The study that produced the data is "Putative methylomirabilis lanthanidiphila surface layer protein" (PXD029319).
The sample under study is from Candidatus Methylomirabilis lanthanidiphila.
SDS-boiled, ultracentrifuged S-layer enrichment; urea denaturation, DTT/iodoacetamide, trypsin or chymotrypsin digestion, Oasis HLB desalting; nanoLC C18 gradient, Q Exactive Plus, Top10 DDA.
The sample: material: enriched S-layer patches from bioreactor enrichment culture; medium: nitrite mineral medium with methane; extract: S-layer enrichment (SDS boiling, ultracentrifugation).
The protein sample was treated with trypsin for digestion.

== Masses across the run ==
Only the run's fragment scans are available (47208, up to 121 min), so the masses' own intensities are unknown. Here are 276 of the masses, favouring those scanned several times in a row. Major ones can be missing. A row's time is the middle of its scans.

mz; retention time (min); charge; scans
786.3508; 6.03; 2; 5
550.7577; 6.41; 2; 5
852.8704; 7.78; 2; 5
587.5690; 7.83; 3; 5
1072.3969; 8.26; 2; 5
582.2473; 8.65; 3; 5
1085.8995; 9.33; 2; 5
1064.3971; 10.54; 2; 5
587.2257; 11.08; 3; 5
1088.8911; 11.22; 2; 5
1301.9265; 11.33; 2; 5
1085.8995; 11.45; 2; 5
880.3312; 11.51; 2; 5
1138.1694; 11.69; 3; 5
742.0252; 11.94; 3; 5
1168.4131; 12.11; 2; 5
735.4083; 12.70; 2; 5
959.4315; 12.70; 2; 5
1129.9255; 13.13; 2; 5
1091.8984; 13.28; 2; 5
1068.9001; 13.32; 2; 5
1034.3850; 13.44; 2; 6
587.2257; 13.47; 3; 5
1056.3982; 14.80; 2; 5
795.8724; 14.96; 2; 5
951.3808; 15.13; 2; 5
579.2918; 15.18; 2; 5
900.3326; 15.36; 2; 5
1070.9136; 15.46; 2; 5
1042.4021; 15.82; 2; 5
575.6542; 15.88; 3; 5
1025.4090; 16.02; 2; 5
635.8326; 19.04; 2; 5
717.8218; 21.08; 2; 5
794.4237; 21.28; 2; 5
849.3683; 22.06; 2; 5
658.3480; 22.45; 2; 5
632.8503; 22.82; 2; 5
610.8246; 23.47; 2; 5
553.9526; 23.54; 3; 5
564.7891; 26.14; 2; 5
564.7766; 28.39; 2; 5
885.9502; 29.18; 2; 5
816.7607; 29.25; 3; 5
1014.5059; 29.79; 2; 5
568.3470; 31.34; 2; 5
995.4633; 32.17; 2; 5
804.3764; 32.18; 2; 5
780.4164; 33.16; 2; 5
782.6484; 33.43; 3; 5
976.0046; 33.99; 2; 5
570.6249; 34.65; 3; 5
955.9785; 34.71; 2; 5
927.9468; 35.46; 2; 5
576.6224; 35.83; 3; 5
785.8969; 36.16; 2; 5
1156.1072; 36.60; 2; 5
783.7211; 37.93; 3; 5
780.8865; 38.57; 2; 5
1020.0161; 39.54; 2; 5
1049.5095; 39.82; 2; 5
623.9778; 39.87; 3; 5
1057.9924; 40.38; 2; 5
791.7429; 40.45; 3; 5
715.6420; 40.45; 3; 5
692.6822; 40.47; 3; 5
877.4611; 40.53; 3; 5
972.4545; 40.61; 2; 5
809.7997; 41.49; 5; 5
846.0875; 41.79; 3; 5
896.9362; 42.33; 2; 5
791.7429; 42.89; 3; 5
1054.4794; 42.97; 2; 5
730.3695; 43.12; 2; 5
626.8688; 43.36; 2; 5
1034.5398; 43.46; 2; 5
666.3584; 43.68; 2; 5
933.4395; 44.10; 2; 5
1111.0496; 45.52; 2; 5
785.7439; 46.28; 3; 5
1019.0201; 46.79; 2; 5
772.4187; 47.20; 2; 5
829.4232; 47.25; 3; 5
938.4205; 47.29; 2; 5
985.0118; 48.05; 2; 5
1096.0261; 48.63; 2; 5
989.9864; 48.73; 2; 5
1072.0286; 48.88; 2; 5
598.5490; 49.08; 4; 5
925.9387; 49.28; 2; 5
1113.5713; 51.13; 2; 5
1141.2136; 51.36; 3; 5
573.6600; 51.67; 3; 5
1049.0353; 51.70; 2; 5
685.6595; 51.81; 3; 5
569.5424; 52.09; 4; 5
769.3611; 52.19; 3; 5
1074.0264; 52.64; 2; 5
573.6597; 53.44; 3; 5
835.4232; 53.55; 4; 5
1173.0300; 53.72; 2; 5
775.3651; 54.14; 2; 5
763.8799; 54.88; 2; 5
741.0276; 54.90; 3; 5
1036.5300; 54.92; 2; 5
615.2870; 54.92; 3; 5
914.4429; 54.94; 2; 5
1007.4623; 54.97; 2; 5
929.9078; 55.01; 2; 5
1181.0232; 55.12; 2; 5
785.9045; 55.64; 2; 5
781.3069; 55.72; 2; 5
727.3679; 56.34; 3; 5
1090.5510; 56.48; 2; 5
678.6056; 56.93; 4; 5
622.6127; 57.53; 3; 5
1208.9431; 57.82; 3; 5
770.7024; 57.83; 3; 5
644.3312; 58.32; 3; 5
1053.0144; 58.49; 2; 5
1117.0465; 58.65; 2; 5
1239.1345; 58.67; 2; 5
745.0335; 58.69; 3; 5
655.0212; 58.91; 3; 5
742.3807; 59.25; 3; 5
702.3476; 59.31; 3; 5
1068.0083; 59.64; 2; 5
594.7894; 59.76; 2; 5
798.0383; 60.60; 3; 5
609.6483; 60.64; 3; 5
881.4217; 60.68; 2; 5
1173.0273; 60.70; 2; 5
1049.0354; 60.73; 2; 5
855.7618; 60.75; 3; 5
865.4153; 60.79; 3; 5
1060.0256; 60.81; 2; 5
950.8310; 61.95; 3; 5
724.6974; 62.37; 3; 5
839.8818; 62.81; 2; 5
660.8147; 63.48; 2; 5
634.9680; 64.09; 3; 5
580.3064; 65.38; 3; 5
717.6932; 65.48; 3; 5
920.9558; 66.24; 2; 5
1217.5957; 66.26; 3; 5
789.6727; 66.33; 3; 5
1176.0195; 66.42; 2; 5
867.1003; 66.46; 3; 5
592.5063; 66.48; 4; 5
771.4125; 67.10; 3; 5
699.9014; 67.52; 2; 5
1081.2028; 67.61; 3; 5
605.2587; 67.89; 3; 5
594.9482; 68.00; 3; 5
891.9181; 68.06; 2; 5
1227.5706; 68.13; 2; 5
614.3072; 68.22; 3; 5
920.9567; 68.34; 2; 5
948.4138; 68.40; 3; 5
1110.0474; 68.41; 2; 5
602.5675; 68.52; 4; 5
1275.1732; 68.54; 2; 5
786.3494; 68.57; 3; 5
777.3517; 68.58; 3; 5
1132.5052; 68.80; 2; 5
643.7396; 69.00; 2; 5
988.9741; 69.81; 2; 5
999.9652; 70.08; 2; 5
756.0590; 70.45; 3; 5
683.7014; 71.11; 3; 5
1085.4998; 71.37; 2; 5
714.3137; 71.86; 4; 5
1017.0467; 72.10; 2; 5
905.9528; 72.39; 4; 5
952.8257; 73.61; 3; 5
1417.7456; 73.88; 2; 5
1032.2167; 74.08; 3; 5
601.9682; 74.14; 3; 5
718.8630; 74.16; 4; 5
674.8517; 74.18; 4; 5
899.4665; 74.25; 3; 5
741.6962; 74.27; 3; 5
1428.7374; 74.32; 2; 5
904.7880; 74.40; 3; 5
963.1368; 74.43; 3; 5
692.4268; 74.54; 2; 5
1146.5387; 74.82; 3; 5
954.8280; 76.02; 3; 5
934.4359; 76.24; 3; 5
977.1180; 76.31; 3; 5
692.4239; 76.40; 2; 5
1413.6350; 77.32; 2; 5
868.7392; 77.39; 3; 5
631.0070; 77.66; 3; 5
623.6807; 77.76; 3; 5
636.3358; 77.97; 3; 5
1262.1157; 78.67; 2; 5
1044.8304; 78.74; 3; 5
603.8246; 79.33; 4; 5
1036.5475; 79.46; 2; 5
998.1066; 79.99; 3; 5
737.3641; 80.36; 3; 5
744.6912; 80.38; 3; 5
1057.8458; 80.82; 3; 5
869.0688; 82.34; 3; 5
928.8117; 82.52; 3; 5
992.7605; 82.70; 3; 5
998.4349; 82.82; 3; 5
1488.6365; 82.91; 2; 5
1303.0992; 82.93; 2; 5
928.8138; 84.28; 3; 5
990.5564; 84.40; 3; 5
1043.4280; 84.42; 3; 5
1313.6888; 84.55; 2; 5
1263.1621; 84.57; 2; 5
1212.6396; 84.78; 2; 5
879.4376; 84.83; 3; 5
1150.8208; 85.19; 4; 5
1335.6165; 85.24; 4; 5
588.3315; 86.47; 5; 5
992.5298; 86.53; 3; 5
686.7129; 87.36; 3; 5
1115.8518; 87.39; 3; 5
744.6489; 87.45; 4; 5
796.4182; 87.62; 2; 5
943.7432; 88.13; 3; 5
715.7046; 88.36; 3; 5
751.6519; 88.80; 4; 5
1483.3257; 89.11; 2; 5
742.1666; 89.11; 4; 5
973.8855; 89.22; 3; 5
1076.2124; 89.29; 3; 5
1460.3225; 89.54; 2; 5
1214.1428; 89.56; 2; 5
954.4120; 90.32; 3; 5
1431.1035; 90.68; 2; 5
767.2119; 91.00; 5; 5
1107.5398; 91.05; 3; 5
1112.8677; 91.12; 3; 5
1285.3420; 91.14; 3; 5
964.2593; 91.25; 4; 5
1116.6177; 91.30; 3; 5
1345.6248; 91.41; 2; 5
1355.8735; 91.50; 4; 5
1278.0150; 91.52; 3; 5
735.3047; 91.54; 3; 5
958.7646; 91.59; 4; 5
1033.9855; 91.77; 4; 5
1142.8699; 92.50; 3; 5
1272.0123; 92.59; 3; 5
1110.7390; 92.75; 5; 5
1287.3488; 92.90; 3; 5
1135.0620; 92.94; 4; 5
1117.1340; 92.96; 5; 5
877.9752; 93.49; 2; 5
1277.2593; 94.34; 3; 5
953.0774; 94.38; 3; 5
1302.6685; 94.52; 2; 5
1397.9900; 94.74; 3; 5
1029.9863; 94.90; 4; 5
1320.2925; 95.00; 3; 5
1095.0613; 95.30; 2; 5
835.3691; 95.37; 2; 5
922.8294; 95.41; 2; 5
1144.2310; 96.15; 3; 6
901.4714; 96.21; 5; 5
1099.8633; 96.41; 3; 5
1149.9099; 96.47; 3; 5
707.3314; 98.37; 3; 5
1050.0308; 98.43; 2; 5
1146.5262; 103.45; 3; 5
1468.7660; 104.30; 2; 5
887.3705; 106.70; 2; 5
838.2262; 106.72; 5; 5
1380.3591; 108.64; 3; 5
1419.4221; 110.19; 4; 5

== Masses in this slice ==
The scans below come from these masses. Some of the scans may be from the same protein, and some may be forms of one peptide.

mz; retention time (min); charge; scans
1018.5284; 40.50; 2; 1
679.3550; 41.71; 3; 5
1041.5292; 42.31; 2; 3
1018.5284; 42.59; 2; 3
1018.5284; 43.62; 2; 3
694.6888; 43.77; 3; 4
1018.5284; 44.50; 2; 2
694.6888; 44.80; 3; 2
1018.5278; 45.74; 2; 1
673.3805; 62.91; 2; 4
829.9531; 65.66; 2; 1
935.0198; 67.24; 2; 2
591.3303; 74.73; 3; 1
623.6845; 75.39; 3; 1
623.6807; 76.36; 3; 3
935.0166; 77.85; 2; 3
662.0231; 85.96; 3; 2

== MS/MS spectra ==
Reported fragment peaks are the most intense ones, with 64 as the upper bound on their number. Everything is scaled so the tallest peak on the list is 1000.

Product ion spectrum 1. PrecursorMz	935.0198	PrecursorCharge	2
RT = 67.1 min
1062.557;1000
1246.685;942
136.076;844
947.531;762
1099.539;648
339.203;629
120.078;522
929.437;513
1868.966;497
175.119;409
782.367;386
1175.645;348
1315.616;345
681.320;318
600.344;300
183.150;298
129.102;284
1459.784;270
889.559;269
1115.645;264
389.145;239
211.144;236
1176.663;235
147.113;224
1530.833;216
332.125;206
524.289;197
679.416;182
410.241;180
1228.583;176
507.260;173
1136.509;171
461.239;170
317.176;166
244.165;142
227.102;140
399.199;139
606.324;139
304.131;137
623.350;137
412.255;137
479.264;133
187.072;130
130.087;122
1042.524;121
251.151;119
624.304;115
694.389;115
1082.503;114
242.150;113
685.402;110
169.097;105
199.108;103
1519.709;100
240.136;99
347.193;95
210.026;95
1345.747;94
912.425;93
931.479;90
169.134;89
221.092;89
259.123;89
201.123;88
Candidates, best first:
  PLQANVAIDSLFPAASVR (prob. 99%)
Protein: IPTL-CTERM protein sorting domain-containing protein (MELA_00855, A0A564ZIL9)
Matched peaks: 169.097 internal PA; 175.119 y1; 183.150 a2; 201.123 internal SL; 211.144 b2; 240.136 internal PAA; 242.150 internal LQ; 339.203 b3; 410.241 b4; 507.260 b5-NH3; 524.289 b5; 600.344 y6; 606.324 b6-NH3; 623.350 b6; 694.389 b7; 947.531 y9; 1062.557 y10; 1175.645 y11; 1246.685 y12; 1345.747 y13; 1459.784 y14; 1530.833 y15

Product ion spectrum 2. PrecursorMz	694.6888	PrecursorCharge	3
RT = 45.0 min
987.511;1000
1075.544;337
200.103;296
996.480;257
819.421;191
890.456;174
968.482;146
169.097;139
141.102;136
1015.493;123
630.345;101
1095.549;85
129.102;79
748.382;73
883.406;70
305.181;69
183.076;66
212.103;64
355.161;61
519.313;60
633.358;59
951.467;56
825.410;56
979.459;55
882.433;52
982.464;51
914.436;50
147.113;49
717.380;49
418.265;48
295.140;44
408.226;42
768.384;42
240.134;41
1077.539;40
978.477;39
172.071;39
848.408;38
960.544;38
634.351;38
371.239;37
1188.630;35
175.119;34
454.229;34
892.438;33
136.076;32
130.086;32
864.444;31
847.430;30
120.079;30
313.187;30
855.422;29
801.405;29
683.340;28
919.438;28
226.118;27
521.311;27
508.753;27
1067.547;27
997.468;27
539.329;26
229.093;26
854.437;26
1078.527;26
Candidates, best first:
  LPNTLS[+27.9949]GGGGNVPAADNTLGTK (prob. 75%)
  [+27.9949]-LPNTLSGGGGNVPAADNTLGTK (prob. 10%)
Protein: IPTL-CTERM protein sorting domain-containing protein (MELA_00855, A0A564ZIL9)
Matched peaks (top candidate): 129.102 y1-H2O; 130.086 y1-NH3; 141.102 internal PA-CO; 147.113 y1; 169.097 internal PA; 172.071 internal GN; 212.103 internal PN; 229.093 internal GGN; 240.134 internal PAA; 305.181 y3; 355.161 internal PAAD; 408.226 b4-H2O; 418.265 y4; 519.313 y5; 521.311 b5-H2O; 633.358 y6; 748.382 y7; 768.384 b8; 801.405 y8-H2O; 819.421 y8; 825.410 b9; 854.437 a10; 882.433 b10; 890.456 y9; 968.482 a11; 979.459 b11-NH3; 987.511 y10; 996.480 b11; 1067.547 a12; 1077.539 b12-H2O; 1078.527 b12-NH3; 1095.549 b12

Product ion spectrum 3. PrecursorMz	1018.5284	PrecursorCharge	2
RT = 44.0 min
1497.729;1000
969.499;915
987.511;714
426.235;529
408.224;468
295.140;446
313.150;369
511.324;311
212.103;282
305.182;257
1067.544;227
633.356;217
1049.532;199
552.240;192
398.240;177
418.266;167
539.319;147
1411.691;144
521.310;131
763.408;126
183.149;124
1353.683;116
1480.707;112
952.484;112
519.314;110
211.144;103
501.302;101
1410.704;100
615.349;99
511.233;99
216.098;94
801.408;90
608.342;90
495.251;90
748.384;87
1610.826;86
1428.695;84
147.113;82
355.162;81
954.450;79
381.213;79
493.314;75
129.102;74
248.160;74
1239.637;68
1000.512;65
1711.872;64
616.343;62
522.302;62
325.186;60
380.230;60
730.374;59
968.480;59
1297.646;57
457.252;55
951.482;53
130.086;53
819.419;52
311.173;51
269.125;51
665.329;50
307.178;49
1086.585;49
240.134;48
Candidates, best first:
  LPNTLSGGGGNVPAAD[-18.0106]NTLGTK (prob. 65%)
Protein: IPTL-CTERM protein sorting domain-containing protein (MELA_00855, A0A564ZIL9), if the peptide is right
Matched peaks: 129.102 y1-H2O; 130.086 y1-NH3; 147.113 y1; 183.149 a2; 211.144 b2; 212.103 internal PN; 216.098 internal NT; 240.134 internal PAA; 248.160 y2; 295.140 internal PNT-H2O; 305.182 y3; 307.178 b3-H2O; 311.173 internal NVP; 313.150 internal PNT; 325.186 b3; 398.240 a4; 408.224 b4-H2O; 418.266 y4; 426.235 b4; 501.302 y5-H2O; 511.324 a5; 519.314 y5; 521.310 b5-H2O; 539.319 b5; 552.240 internal PAAD[-18.0106]NT; 608.342 b6-H2O; 615.349 y6-H2O; 633.356 y6; 730.374 y7; 801.408 y8; 951.482 y10-H2O; 968.480 b11; 969.499 y10; 1049.532 b12-H2O; 1067.544 b12; 1239.637 y13; 1353.683 y15; 1410.704 y16; 1480.707 y17-NH3; 1497.729 y17; 1610.826 y18; 1711.872 y19

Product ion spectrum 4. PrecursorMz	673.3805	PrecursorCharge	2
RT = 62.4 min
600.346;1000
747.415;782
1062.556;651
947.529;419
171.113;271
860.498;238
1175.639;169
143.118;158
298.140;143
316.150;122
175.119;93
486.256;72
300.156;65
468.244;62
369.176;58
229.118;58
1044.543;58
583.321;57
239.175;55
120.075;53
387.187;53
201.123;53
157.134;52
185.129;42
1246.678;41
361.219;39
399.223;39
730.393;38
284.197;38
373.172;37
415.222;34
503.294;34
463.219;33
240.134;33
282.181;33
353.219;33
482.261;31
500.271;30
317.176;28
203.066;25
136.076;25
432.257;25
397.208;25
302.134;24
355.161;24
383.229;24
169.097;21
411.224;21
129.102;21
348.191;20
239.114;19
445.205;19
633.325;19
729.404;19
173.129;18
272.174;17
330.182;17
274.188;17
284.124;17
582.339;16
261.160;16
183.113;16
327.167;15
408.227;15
Relative to scan 1, this peptide measures about 523.28 Da lighter. The peaks in common include that scan's y1, y6, y9, y10, y11 and y12. Shifted by that mass: that scan's b7 to 171.113 (b2 here).
Candidates, best first:
  VAIDSLFPAASVR (prob. 99%)
Protein: IPTL-CTERM protein sorting domain-containing protein (MELA_00855, A0A564ZIL9)
Matched peaks: 143.118 a2; 157.134 internal AI-CO; 169.097 internal PA; 171.113 b2; 173.129 internal SL-CO; 175.119 y1; 183.113 internal SL-H2O; 185.129 internal AI; 201.123 internal SL; 203.066 internal DS; 229.118 internal ID; 240.134 internal PAA; 261.160 internal LF; 274.188 y2; 284.197 b3; 298.140 internal IDS-H2O; 300.156 internal AID; 316.150 internal IDS; 327.167 internal PAAS; 330.182 internal SLF-H2O; 348.191 internal SLF; 361.219 y3; 387.187 internal AIDS; 399.223 b4; 432.257 y4; 463.219 internal DSLF; 468.244 b5-H2O; 486.256 b5; 503.294 y5; 582.339 y6-H2O; 583.321 y6-NH3; 600.346 y6; 729.404 y7-H2O; 730.393 y7-NH3; 747.415 y7; 860.498 y8; 947.529 y9; 1044.543 y10-H2O; 1062.556 y10; 1175.639 y11; 1246.678 y12

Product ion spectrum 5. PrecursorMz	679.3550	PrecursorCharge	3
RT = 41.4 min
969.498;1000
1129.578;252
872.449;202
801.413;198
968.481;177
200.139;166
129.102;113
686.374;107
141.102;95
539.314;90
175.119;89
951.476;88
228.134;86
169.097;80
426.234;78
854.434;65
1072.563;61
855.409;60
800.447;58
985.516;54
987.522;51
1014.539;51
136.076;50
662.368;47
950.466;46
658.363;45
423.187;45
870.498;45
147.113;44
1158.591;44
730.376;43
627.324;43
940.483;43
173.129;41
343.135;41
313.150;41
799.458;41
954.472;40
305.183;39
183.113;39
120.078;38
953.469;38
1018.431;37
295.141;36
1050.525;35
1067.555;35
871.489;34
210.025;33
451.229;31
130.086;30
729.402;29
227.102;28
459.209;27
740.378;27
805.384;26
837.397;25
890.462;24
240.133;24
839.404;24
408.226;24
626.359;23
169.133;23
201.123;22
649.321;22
Candidates, best first:
  LPNTLSGGGGNVPAAD[-18.0106]NTLGTK (prob. 45%)
  LPNTLSGGGGNVPAADNT[-18.0106]LGTK (prob. 40%)
Protein: IPTL-CTERM protein sorting domain-containing protein (MELA_00855, A0A564ZIL9)
Matched peaks (top candidate): 129.102 y1-H2O; 130.086 y1-NH3; 141.102 internal PA-CO; 147.113 y1; 169.097 internal PA; 201.123 y4-NH3 2+; 240.133 internal PAA; 295.141 internal PNT-H2O; 305.183 y3; 313.150 internal PNT; 408.226 b4-H2O; 426.234 b4; 539.314 b5; 626.359 b6; 730.376 y7; 801.413 y8; 837.397 b10-NH3; 854.434 b10; 855.409 y9-NH3; 872.449 y9; 940.483 a11; 950.466 b11-H2O; 951.476 y10-H2O; 953.469 y21-NH3 2+; 968.481 b11; 969.498 y10; 1050.525 b12-NH3; 1067.555 b12

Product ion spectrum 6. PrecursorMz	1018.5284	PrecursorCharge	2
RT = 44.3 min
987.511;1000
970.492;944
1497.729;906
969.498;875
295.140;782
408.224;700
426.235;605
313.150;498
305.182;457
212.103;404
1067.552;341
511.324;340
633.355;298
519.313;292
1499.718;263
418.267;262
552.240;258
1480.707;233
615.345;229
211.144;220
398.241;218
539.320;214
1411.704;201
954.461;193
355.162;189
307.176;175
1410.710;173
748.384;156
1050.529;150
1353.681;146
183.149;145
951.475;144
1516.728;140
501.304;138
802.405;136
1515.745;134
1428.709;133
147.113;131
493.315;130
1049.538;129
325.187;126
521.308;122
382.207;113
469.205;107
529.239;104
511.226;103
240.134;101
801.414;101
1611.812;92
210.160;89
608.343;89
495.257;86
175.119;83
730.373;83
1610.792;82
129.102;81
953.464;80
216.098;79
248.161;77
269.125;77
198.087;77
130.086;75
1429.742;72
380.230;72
Candidates, best first: unidentified

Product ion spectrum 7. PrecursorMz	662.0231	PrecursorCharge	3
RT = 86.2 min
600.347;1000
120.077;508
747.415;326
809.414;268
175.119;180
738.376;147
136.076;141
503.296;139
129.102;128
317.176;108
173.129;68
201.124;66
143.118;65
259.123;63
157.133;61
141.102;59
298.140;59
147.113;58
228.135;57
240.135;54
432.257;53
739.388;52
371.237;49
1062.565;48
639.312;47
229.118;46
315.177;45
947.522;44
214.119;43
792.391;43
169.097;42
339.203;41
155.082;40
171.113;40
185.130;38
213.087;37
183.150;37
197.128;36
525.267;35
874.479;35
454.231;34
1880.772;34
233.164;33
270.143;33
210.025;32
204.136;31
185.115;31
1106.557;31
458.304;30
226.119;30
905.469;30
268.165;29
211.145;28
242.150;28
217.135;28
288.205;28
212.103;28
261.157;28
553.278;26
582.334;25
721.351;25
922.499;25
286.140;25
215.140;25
Compared with scan 1, the neutral mass is about 115.02 Da heavier. Shared peaks include that scan's y1, y6, y9 and y10. Shifted by that mass: scan 1's b3 to 454.231 (b4 here), b4 to 525.267 (b5 here), b5 to 639.312 (b6 here), b6 to 738.376 (b7 here), b7 to 809.414 (b8 here).
Candidates, best first:
  DPLQANVAIDSLFPAASVR (prob. 99%)
Protein: IPTL-CTERM protein sorting domain-containing protein (MELA_00855, A0A564ZIL9)
Matched peaks: 141.102 internal PA-CO; 143.118 internal VA-CO; 157.133 internal AI-CO; 169.097 internal PA; 171.113 internal VA; 173.129 internal SL-CO; 175.119 y1; 183.150 internal PL-CO; 185.130 internal AI; 201.124 internal SL; 211.145 internal PL; 213.087 b2; 214.119 internal NV; 229.118 internal ID; 233.164 internal LF-CO; 240.135 internal PAA; 242.150 internal LQ; 261.157 internal LF; 339.203 internal PLQ; 432.257 y4; 454.231 b4; 503.296 y5; 525.267 b5; 582.334 y6-H2O; 600.347 y6; 639.312 b6; 721.351 b7-NH3; 738.376 b7; 747.415 y7; 792.391 b8-NH3; 809.414 b8; 905.469 b9-NH3; 922.499 b9; 947.522 y9; 1062.565 y10; 1106.557 b11-H2O

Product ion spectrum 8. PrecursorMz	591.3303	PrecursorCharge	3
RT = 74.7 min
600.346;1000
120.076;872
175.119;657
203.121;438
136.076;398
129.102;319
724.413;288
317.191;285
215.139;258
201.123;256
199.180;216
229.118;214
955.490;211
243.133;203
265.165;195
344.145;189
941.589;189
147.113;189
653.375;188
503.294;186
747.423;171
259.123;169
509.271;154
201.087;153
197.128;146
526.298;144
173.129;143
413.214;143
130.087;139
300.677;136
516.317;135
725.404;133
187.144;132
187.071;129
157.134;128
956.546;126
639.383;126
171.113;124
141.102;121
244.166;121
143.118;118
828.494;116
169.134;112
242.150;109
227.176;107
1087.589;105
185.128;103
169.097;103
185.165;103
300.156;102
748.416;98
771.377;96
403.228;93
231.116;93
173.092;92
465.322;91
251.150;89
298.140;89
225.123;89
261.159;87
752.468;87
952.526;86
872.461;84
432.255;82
Compared with scan 1, the neutral mass is about 97.06 Da lighter. Shared peaks include scan 1's y1 and y6. Shifted by that mass: scan 1's b3 to 242.150 (b2 here), b6 to 526.298 (b5 here).
Candidates, best first:
  LQANVAIDSLFPAASVR (prob. 90%)
Protein: IPTL-CTERM protein sorting domain-containing protein (MELA_00855, A0A564ZIL9)
Matched peaks: 175.119 y1; 225.123 b2-NH3; 242.150 b2; 300.156 internal AID; 300.677 y6 2+; 413.214 internal QANV; 432.255 y4; 503.294 y5; 509.271 b5-NH3; 526.298 b5; 600.346 y6; 747.423 y7

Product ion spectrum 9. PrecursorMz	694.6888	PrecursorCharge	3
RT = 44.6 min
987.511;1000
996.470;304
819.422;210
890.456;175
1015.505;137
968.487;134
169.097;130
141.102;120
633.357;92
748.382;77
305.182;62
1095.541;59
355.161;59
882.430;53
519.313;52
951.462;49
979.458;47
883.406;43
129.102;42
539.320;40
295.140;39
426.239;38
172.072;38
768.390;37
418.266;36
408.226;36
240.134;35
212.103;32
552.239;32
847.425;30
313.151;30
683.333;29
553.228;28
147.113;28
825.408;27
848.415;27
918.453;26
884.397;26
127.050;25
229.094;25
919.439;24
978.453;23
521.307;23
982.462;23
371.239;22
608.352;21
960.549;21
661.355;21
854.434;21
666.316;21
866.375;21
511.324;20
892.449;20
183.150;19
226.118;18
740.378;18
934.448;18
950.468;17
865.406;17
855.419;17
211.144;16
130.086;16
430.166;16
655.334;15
Candidates, best first:
  LPNTLS[+27.9949]GGGGNVPAADNTLGTK (prob. 80%)
Protein: IPTL-CTERM protein sorting domain-containing protein (MELA_00855, A0A564ZIL9), if the peptide is right
Matched peaks: 129.102 y1-H2O; 130.086 y1-NH3; 141.102 internal PA-CO; 147.113 y1; 169.097 internal PA; 172.072 internal GN; 183.150 a2; 211.144 b2; 212.103 internal PN; 229.094 internal GGN; 240.134 internal PAA; 295.140 internal PNT-H2O; 305.182 y3; 313.151 internal PNT; 355.161 internal PAAD; 408.226 b4-H2O; 418.266 y4; 426.239 b4; 511.324 a5; 519.313 y5; 521.307 b5-H2O; 539.320 b5; 633.357 y6; 748.382 y7; 768.390 b8; 819.422 y8; 825.408 b9; 854.434 a10; 865.406 b10-NH3; 882.430 b10; 890.456 y9; 978.453 b11-H2O; 979.458 b11-NH3; 987.511 y10; 996.470 b11; 1095.541 b12

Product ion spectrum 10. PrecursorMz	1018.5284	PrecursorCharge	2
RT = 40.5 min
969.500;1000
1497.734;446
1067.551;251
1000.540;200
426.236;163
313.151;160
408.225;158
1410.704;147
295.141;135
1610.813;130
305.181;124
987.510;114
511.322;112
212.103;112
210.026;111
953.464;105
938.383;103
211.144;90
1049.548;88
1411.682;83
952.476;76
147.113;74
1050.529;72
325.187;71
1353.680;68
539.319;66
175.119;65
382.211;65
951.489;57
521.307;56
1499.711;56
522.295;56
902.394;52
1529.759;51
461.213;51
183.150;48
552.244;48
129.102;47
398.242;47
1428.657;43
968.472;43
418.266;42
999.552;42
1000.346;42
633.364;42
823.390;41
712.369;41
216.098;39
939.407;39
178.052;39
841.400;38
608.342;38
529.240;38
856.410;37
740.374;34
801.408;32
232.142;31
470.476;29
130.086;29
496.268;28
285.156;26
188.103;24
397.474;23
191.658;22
Candidates, best first:
  LPNTLSGGGGNVPAAD[-18.0106]NTLGTK (prob. 80%)
  LPNTLSGGGGNVPAADNT[-18.0106]LGTK (prob. 5%)
Protein: IPTL-CTERM protein sorting domain-containing protein (MELA_00855, A0A564ZIL9)
Matched peaks (top candidate): 129.102 y1-H2O; 130.086 y1-NH3; 147.113 y1; 183.150 a2; 188.103 internal NT-CO; 211.144 b2; 212.103 internal PN; 216.098 internal NT; 295.141 internal PNT-H2O; 305.181 y3; 313.151 internal PNT; 325.187 b3; 382.211 internal NVPA; 398.242 a4; 408.225 b4-H2O; 418.266 y4; 426.236 b4; 511.322 a5; 521.307 b5-H2O; 522.295 b5-NH3; 539.319 b5; 552.244 internal PAAD[-18.0106]NT; 608.342 b6-H2O; 633.364 y6; 712.369 y7-H2O; 740.374 y17-H2O 2+; 801.408 y8; 951.489 y10-H2O; 952.476 y10-NH3; 953.464 y21-NH3 2+; 968.472 b11; 969.500 y10; 1049.548 b12-H2O; 1050.529 b12-NH3; 1067.551 b12; 1353.680 y15; 1410.704 y16; 1497.734 y17; 1499.711 b17-H2O; 1610.813 y18

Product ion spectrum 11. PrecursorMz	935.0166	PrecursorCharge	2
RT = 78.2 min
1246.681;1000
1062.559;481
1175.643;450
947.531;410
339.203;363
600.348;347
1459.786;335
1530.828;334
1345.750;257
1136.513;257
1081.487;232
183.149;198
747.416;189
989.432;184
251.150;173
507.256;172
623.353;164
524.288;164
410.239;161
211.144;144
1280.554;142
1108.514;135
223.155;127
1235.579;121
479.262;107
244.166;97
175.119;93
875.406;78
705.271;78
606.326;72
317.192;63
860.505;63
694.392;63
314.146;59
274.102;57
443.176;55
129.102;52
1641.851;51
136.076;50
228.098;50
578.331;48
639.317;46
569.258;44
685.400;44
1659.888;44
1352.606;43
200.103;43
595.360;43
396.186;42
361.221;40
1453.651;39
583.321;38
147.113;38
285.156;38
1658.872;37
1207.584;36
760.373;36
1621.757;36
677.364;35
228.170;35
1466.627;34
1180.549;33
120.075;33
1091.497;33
Same precursor as scan 1, but 11 min later. Recurring here: that scan's y6, y9, y10, y11, y12, y13, y14 and y15.
Candidates, best first:
  PLQANVAIDSLFPAASVR (prob. 99%)
Protein: IPTL-CTERM protein sorting domain-containing protein (MELA_00855, A0A564ZIL9)
Matched peaks: 175.119 y1; 183.149 a2; 200.103 internal QA; 211.144 b2; 285.156 internal ANV; 314.146 internal QAN; 339.203 b3; 361.221 y3; 410.239 b4; 507.256 b5-NH3; 524.288 b5; 583.321 y6-NH3; 595.360 a6; 600.348 y6; 606.326 b6-NH3; 623.353 b6; 677.364 b7-NH3; 694.392 b7; 747.416 y7; 860.505 y8; 947.531 y9; 1062.559 y10; 1175.643 y11; 1246.681 y12; 1345.750 y13; 1459.786 y14; 1530.828 y15; 1641.851 y16-NH3

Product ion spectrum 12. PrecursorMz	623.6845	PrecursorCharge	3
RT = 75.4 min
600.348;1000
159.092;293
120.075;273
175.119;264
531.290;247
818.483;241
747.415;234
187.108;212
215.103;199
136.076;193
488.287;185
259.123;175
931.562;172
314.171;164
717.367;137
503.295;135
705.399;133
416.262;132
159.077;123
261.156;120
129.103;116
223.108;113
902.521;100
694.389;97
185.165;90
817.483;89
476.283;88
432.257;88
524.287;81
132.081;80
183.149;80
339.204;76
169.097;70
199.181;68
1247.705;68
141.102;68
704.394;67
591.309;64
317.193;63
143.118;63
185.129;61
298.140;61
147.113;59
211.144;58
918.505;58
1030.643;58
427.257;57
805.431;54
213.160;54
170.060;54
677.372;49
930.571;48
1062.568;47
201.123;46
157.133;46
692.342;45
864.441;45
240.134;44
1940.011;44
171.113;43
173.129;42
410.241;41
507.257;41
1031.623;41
Same neutral mass as scan 1, at another charge, but 8 min later. Shared peaks include that scan's b2, b3, b4, b5, b7, y1, y6 and y10.
Candidates, best first:
  PLQANVAIDSLFPAASVR (prob. 99%)
Protein: IPTL-CTERM protein sorting domain-containing protein (MELA_00855, A0A564ZIL9)
Matched peaks: 175.119 y1; 183.149 a2; 211.144 b2; 240.134 internal PAA; 339.204 b3; 410.241 b4; 432.257 y4; 503.295 y5; 507.257 b5-NH3; 524.287 b5; 600.348 y6; 694.389 b7; 747.415 y7; 1062.568 y10

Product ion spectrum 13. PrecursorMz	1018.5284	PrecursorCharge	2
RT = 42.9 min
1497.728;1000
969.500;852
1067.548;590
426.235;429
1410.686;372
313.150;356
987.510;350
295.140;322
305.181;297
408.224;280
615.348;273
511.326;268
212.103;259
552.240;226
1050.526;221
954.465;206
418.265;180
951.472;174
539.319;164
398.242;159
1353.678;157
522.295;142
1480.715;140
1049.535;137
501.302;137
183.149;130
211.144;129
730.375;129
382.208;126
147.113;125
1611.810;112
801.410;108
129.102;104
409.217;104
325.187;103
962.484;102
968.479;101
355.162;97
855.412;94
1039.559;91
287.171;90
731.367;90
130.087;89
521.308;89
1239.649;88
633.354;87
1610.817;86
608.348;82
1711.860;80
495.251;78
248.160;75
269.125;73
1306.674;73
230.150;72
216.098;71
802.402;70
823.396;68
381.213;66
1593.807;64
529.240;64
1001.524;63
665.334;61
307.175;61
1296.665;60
Candidates, best first:
  LPNTLSGGGGNVPAADNT[-18.0106]LGTK (prob. 85%)
  LPNTLSGGGGNVPAAD[-18.0106]NTLGTK (prob. 5%)
Protein: IPTL-CTERM protein sorting domain-containing protein (MELA_00855, A0A564ZIL9)
Matched peaks (top candidate): 129.102 y1-H2O; 130.087 y1-NH3; 147.113 y1; 183.149 a2; 211.144 b2; 212.103 internal PN; 216.098 internal NT; 230.150 y2-H2O; 248.160 y2; 287.171 y3-H2O; 295.140 internal PNT-H2O; 305.181 y3; 307.175 b3-H2O; 313.150 internal PNT; 325.187 b3; 355.162 internal PAAD; 382.208 internal NVPA; 398.242 a4; 408.224 b4-H2O; 418.265 y4; 426.235 b4; 501.302 y5; 511.326 a5; 521.308 b5-H2O; 522.295 b5-NH3; 539.319 b5; 552.240 internal PAADNT[-18.0106]; 615.348 y6; 730.375 y7; 801.410 y8; 968.479 b11; 969.500 y10; 1039.559 a12; 1049.535 b12-H2O; 1050.526 b12-NH3; 1067.548 b12; 1296.665 y14; 1306.674 b15; 1353.678 y15; 1410.686 y16; 1480.715 y17-NH3; 1497.728 y17; 1610.817 y18; 1611.810 y18 isotope; 1711.860 y19

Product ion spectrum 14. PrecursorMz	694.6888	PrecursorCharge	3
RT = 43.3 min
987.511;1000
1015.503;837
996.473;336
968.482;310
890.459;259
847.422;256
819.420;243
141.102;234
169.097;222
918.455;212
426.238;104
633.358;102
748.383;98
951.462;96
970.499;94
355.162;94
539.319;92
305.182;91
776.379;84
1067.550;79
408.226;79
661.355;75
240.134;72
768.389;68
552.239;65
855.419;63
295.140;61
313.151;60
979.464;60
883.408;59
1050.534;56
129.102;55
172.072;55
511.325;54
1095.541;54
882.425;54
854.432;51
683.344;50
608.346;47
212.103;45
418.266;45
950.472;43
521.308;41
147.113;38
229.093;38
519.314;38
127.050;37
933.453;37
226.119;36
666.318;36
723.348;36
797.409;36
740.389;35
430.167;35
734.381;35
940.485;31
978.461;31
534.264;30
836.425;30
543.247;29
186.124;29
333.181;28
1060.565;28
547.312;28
Compared with scan 13, the neutral mass is about 46.00 Da heavier. Recurring here: that scan's b4, b5, b11, b12, y1, y3 and y4. Shifted by that mass: that scan's y5 to 547.312, y6 to 661.355, y7 to 776.379, y8 to 847.422, y10 to 1015.503.
Candidates, best first:
  LPNTLSGGGGNVPAADNT[+27.9949]LGTK (prob. 55%)
  LPNTLS[+27.9949]GGGGNVPAADNTLGTK (prob. 5%)
Protein: IPTL-CTERM protein sorting domain-containing protein (MELA_00855, A0A564ZIL9), if the peptide is right
Matched peaks (top candidate): 129.102 y1-H2O; 141.102 internal PA-CO; 147.113 y1; 169.097 internal PA; 172.072 internal GN; 212.103 internal PN; 229.093 internal GGN; 240.134 internal PAA; 295.140 internal PNT-H2O; 305.182 y3; 313.151 internal PNT; 355.162 internal PAAD; 408.226 b4-H2O; 418.266 y4; 426.238 b4; 511.325 a5; 521.308 b5-H2O; 539.319 b5; 547.312 y5; 608.346 b6-H2O; 661.355 y6; 740.389 b8; 776.379 y7; 797.409 b9; 836.425 b10-H2O; 847.422 y8; 854.432 b10; 918.455 y9; 940.485 a11; 950.472 b11-H2O; 951.462 b11-NH3; 968.482 b11; 1015.503 y10; 1050.534 b12-NH3; 1067.550 b12

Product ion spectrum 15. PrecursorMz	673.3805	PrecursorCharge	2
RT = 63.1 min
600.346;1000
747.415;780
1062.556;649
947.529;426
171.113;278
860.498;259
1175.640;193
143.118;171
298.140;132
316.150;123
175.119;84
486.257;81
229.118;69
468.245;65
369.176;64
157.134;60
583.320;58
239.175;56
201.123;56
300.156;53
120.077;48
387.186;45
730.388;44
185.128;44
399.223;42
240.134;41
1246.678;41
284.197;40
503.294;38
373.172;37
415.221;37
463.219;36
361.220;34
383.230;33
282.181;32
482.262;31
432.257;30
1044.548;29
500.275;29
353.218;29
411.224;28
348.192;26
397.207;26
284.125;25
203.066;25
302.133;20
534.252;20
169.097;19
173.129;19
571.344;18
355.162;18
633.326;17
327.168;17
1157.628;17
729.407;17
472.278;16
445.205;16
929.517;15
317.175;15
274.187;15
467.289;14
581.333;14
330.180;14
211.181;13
Same precursor as scan 4. The peaks in common include that scan's y5, y6, y7, y8, y9, y10, y11 and y12.
Candidates, best first:
  VAIDSLFPAASVR (prob. 99%)
Protein: IPTL-CTERM protein sorting domain-containing protein (MELA_00855, A0A564ZIL9)
Matched peaks: 143.118 a2; 157.134 internal AI-CO; 169.097 internal PA; 171.113 b2; 173.129 internal SL-CO; 175.119 y1; 185.128 internal AI; 201.123 internal SL; 203.066 internal DS; 229.118 internal ID; 240.134 internal PAA; 274.187 y2; 284.197 b3; 298.140 internal IDS-H2O; 300.156 internal AID; 316.150 internal IDS; 327.168 internal PAAS; 330.180 internal SLF-H2O; 348.192 internal SLF; 361.220 y3; 387.186 internal AIDS; 399.223 b4; 432.257 y4; 463.219 internal DSLF; 468.245 b5-H2O; 486.257 b5; 503.294 y5; 581.333 b6-H2O; 583.320 y6-NH3; 600.346 y6; 729.407 y7-H2O; 730.388 y7-NH3; 747.415 y7; 860.498 y8; 929.517 y9-H2O; 947.529 y9; 1044.548 y10-H2O; 1062.556 y10; 1157.628 y11-H2O; 1175.640 y11; 1246.678 y12

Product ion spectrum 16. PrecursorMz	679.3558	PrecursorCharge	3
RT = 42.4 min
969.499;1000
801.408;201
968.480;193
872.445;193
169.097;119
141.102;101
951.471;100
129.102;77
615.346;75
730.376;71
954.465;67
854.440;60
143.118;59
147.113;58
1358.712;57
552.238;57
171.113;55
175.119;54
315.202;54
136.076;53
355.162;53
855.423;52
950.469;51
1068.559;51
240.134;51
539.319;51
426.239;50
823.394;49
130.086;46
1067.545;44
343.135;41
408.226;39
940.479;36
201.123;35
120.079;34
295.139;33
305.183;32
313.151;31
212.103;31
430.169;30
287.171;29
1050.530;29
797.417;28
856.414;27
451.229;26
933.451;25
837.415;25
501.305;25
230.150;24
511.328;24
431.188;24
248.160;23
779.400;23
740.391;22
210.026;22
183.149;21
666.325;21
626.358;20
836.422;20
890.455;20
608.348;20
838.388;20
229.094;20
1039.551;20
Candidates, best first: unidentified

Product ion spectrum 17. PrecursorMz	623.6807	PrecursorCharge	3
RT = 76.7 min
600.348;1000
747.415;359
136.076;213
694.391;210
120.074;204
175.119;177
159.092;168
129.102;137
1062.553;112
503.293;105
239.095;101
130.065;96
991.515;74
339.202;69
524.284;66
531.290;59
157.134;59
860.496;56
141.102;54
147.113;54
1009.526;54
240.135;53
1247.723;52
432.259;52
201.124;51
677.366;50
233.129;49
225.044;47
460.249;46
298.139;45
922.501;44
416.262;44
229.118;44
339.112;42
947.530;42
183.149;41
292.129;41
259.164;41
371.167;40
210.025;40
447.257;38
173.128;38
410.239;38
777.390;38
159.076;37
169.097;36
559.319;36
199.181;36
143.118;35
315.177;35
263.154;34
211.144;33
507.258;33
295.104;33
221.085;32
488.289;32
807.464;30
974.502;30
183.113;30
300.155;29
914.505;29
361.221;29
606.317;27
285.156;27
Same neutral mass as scan 11, at another charge. The peaks in common include that scan's b7, y1, y3, y6, y7, y8, y9 and y10.
Candidates, best first:
  PLQANVAIDSLFPAASVR (prob. 99%)
Protein: IPTL-CTERM protein sorting domain-containing protein (MELA_00855, A0A564ZIL9)
Matched peaks: 141.102 internal PA-CO; 159.076 internal AS; 169.097 internal PA; 173.128 internal SL-CO; 175.119 y1; 183.113 internal SL-H2O; 183.149 a2; 201.124 internal SL; 211.144 b2; 229.118 internal ID; 240.135 internal PAA; 285.156 internal ANV; 300.155 internal AID; 339.202 b3; 361.221 y3; 410.239 b4; 432.259 y4; 503.293 y5; 507.258 b5-NH3; 524.284 b5; 600.348 y6; 606.317 b6-NH3; 677.366 b7-NH3; 694.391 b7; 747.415 y7; 807.464 b8; 860.496 y8; 922.501 b9; 947.530 y9; 991.515 b10-H2O; 1009.526 b10; 1062.553 y10

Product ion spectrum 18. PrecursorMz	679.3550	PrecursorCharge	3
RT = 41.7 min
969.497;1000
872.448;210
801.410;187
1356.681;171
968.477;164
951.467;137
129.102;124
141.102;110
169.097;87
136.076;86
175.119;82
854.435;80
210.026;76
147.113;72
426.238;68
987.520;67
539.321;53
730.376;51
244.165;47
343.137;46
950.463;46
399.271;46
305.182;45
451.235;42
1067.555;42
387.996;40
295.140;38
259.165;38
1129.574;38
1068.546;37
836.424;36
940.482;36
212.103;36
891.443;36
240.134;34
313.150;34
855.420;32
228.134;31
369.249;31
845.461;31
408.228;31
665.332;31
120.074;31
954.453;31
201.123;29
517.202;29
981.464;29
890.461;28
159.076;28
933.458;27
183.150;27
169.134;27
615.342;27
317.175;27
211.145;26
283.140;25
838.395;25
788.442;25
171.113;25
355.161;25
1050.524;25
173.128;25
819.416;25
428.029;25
Candidates, best first: no peptide assigned

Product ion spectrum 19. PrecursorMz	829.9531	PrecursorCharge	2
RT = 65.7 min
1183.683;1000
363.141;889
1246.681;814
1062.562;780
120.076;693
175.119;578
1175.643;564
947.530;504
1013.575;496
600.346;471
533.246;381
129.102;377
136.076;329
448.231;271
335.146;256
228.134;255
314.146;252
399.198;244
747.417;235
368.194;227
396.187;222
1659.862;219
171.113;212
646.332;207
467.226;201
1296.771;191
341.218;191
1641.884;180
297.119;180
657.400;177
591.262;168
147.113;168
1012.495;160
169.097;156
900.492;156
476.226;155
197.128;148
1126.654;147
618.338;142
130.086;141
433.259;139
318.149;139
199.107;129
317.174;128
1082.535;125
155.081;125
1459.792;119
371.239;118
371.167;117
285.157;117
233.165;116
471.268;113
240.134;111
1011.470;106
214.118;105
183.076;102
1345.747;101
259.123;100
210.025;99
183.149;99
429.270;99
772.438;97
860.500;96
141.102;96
Relative to scan 8, this peptide measures about 113.08 Da lighter. The peaks in common include scan 8's y1, y6 and y7.
Candidates, best first:
  QANVAIDSLFPAASVR (prob. 99%)
Protein: IPTL-CTERM protein sorting domain-containing protein (MELA_00855, A0A564ZIL9)
Matched peaks: 175.119 y1; 183.076 b2-NH3; 240.134 internal PAA; 285.157 internal ANV; 297.119 b3-NH3; 314.146 b3; 396.187 b4-NH3; 467.226 b5-NH3; 600.346 y6; 747.417 y7; 860.500 y8; 947.530 y9; 1062.562 y10; 1175.643 y11; 1246.681 y12; 1345.747 y13; 1459.792 y14

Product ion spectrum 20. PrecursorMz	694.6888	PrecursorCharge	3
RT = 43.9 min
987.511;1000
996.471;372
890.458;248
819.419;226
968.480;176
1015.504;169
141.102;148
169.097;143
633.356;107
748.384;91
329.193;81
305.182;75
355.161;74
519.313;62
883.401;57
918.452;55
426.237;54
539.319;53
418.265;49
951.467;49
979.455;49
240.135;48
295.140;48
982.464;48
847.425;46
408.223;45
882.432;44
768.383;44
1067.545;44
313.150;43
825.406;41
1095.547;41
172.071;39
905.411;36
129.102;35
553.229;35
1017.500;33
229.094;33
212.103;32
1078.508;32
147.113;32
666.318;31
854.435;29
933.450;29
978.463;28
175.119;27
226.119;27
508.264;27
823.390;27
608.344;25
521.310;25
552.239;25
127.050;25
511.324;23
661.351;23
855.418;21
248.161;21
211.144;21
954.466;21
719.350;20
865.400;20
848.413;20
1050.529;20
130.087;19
Candidates, best first: none found

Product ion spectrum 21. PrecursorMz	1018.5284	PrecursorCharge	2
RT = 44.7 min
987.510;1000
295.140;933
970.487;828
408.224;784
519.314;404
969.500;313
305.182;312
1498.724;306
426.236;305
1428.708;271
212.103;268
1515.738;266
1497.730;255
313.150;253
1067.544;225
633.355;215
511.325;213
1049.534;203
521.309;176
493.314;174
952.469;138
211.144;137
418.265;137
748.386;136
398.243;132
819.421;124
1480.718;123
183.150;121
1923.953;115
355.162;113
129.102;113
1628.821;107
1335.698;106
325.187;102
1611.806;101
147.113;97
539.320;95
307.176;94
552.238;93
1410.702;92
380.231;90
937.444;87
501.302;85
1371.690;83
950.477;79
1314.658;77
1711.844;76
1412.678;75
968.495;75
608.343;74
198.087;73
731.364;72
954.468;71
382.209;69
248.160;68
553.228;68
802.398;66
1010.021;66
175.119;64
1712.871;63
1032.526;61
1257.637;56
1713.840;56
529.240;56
The same precursor as scan 13, but 2 min later. A modification may sit on another residue here, which would move the fragments between the two sites. Shared peaks include scan 13's b4, b5, y1, y2, y3, y4, y17 and y19.
Candidates, best first:
  LPNTLS[-18.0106]GGGGNVPAADNTLGTK (prob. 85%)
Protein: IPTL-CTERM protein sorting domain-containing protein (MELA_00855, A0A564ZIL9)
Matched peaks: 129.102 y1-H2O; 147.113 y1; 183.150 a2; 211.144 b2; 212.103 internal PN; 248.160 y2; 295.140 internal PNT-H2O; 305.182 y3; 307.176 b3-H2O; 313.150 internal PNT; 325.187 b3; 355.162 internal PAAD; 382.209 internal NVPA; 398.243 a4; 408.224 b4-H2O; 418.265 y4; 426.236 b4; 501.302 y5-H2O; 511.325 a5; 519.314 y5; 521.309 b5-H2O; 539.320 b5; 608.343 b6; 633.355 y6; 731.364 y7-NH3; 748.386 y7; 802.398 y8-NH3; 819.421 y8; 950.477 b11; 969.500 y10-H2O; 970.487 y10-NH3; 987.510 y10; 1010.021 precursor-NH3 2+; 1049.534 b12; 1257.637 y13; 1314.658 y14; 1371.690 y15; 1410.702 y16-H2O; 1428.708 y16; 1480.718 y17-NH3; 1497.730 y17; 1498.724 y17 isotope; 1711.844 y19; 1713.840 b19-H2O

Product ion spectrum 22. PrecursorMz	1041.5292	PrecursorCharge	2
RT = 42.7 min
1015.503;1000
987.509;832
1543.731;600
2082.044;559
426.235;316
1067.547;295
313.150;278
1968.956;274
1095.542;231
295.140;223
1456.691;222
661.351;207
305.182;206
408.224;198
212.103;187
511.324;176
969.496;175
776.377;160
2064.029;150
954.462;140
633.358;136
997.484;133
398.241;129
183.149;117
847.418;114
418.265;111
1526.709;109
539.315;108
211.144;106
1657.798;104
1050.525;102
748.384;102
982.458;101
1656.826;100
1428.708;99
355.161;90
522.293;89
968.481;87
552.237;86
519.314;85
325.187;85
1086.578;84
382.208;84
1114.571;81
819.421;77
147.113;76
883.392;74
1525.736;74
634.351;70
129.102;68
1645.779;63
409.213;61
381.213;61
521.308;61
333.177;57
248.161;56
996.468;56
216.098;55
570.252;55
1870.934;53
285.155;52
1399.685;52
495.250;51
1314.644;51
Candidates, best first: no confident match

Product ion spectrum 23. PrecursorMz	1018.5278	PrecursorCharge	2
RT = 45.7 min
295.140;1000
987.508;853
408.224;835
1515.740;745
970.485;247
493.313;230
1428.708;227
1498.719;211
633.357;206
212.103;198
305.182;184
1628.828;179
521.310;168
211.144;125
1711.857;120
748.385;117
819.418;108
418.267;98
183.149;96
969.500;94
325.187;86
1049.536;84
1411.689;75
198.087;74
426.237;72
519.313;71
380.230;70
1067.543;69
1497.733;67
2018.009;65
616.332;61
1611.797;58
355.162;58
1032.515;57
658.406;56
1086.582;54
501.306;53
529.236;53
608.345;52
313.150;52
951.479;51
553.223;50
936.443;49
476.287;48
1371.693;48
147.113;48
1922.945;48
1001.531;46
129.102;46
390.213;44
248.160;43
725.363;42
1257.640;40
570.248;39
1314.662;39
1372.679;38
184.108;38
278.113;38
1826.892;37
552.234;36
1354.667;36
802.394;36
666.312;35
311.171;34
The same precursor as scan 13, but 3 min later. A modification may sit on another residue here, which would move the fragments between the two sites. Recurring here: scan 13's b2, b3, y1, y2, y3, y4 and y19.
Candidates, best first:
  LPNT[-18.0106]LSGGGGNVPAADNTLGTK (prob. 90%)
Protein: IPTL-CTERM protein sorting domain-containing protein (MELA_00855, A0A564ZIL9)
Matched peaks: 129.102 y1-H2O; 147.113 y1; 183.149 a2; 184.108 internal PN-CO; 198.087 internal NT[-18.0106]; 211.144 b2; 212.103 internal PN; 248.160 y2; 295.140 internal PNT[-18.0106]; 305.182 y3; 311.171 internal NT[-18.0106]L; 325.187 b3; 355.162 internal PAAD; 380.230 a4; 390.213 b4-H2O; 408.224 b4; 418.267 y4; 493.313 a5; 501.306 y5-H2O; 519.313 y5; 521.310 b5; 570.248 internal PAADNT; 608.345 b6; 616.332 y6-NH3; 633.357 y6; 748.385 y7; 802.394 y8-NH3; 819.418 y8; 969.500 y10-H2O; 970.485 y10-NH3; 987.508 y10; 1032.515 b12-NH3; 1049.536 b12; 1086.582 y11; 1257.640 y13; 1314.662 y14; 1354.667 y15-NH3; 1371.693 y15; 1411.689 y16-NH3; 1428.708 y16; 1497.733 y17-H2O; 1498.719 y17-NH3; 1515.740 y17; 1611.797 y18-NH3; 1628.828 y18; 1711.857 y19; 1922.945 y21

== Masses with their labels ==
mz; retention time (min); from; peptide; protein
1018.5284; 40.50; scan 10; LPNTLSGGGGNVPAAD[-18.0106]NTLGTK (site uncertain); IPTL-CTERM protein sorting domain-containing protein (A0A564ZIL9)
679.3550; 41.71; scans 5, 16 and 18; LPNTLSGGGGNVPAAD[-18.0106]NTLGTK (site uncertain); IPTL-CTERM protein sorting domain-containing protein (A0A564ZIL9)
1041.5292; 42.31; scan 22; no label; -
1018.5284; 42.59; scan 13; LPNTLSGGGGNVPAADNT[-18.0106]LGTK (site uncertain); IPTL-CTERM protein sorting domain-containing protein (A0A564ZIL9)
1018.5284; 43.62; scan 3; LPNTLSGGGGNVPAAD[-18.0106]NTLGTK (uncertain); IPTL-CTERM protein sorting domain-containing protein (A0A564ZIL9), if the peptide is right
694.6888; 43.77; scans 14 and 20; LPNTLSGGGGNVPAADNT[+27.9949]LGTK (uncertain); IPTL-CTERM protein sorting domain-containing protein (A0A564ZIL9), if the peptide is right
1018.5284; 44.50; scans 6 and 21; LPNTLS[-18.0106]GGGGNVPAADNTLGTK; IPTL-CTERM protein sorting domain-containing protein (A0A564ZIL9)
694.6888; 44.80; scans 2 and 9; LPNTLS[+27.9949]GGGGNVPAADNTLGTK (uncertain); IPTL-CTERM protein sorting domain-containing protein (A0A564ZIL9), if the peptide is right
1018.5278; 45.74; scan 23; LPNT[-18.0106]LSGGGGNVPAADNTLGTK; IPTL-CTERM protein sorting domain-containing protein (A0A564ZIL9)
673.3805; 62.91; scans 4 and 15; VAIDSLFPAASVR; IPTL-CTERM protein sorting domain-containing protein (A0A564ZIL9)
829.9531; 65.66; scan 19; QANVAIDSLFPAASVR; IPTL-CTERM protein sorting domain-containing protein (A0A564ZIL9)
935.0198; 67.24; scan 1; PLQANVAIDSLFPAASVR; IPTL-CTERM protein sorting domain-containing protein (A0A564ZIL9)
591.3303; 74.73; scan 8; LQANVAIDSLFPAASVR; IPTL-CTERM protein sorting domain-containing protein (A0A564ZIL9)
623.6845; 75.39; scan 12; PLQANVAIDSLFPAASVR; IPTL-CTERM protein sorting domain-containing protein (A0A564ZIL9)
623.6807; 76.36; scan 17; PLQANVAIDSLFPAASVR; IPTL-CTERM protein sorting domain-containing protein (A0A564ZIL9)
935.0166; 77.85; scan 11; PLQANVAIDSLFPAASVR; IPTL-CTERM protein sorting domain-containing protein (A0A564ZIL9)
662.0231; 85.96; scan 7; DPLQANVAIDSLFPAASVR; IPTL-CTERM protein sorting domain-containing protein (A0A564ZIL9)

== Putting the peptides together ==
- Scans 1, 2, 4, 5, 7, 8, 10, 11, 12, 13, 15, 17, 19, 21 and 23: 6 peptides of IPTL-CTERM protein sorting domain-containing protein (MELA_00855, A0A564ZIL9). These scans cover residues 89-107 and 150-171 of its 316 residues. Scans 3, 9 and 14 may belong here too.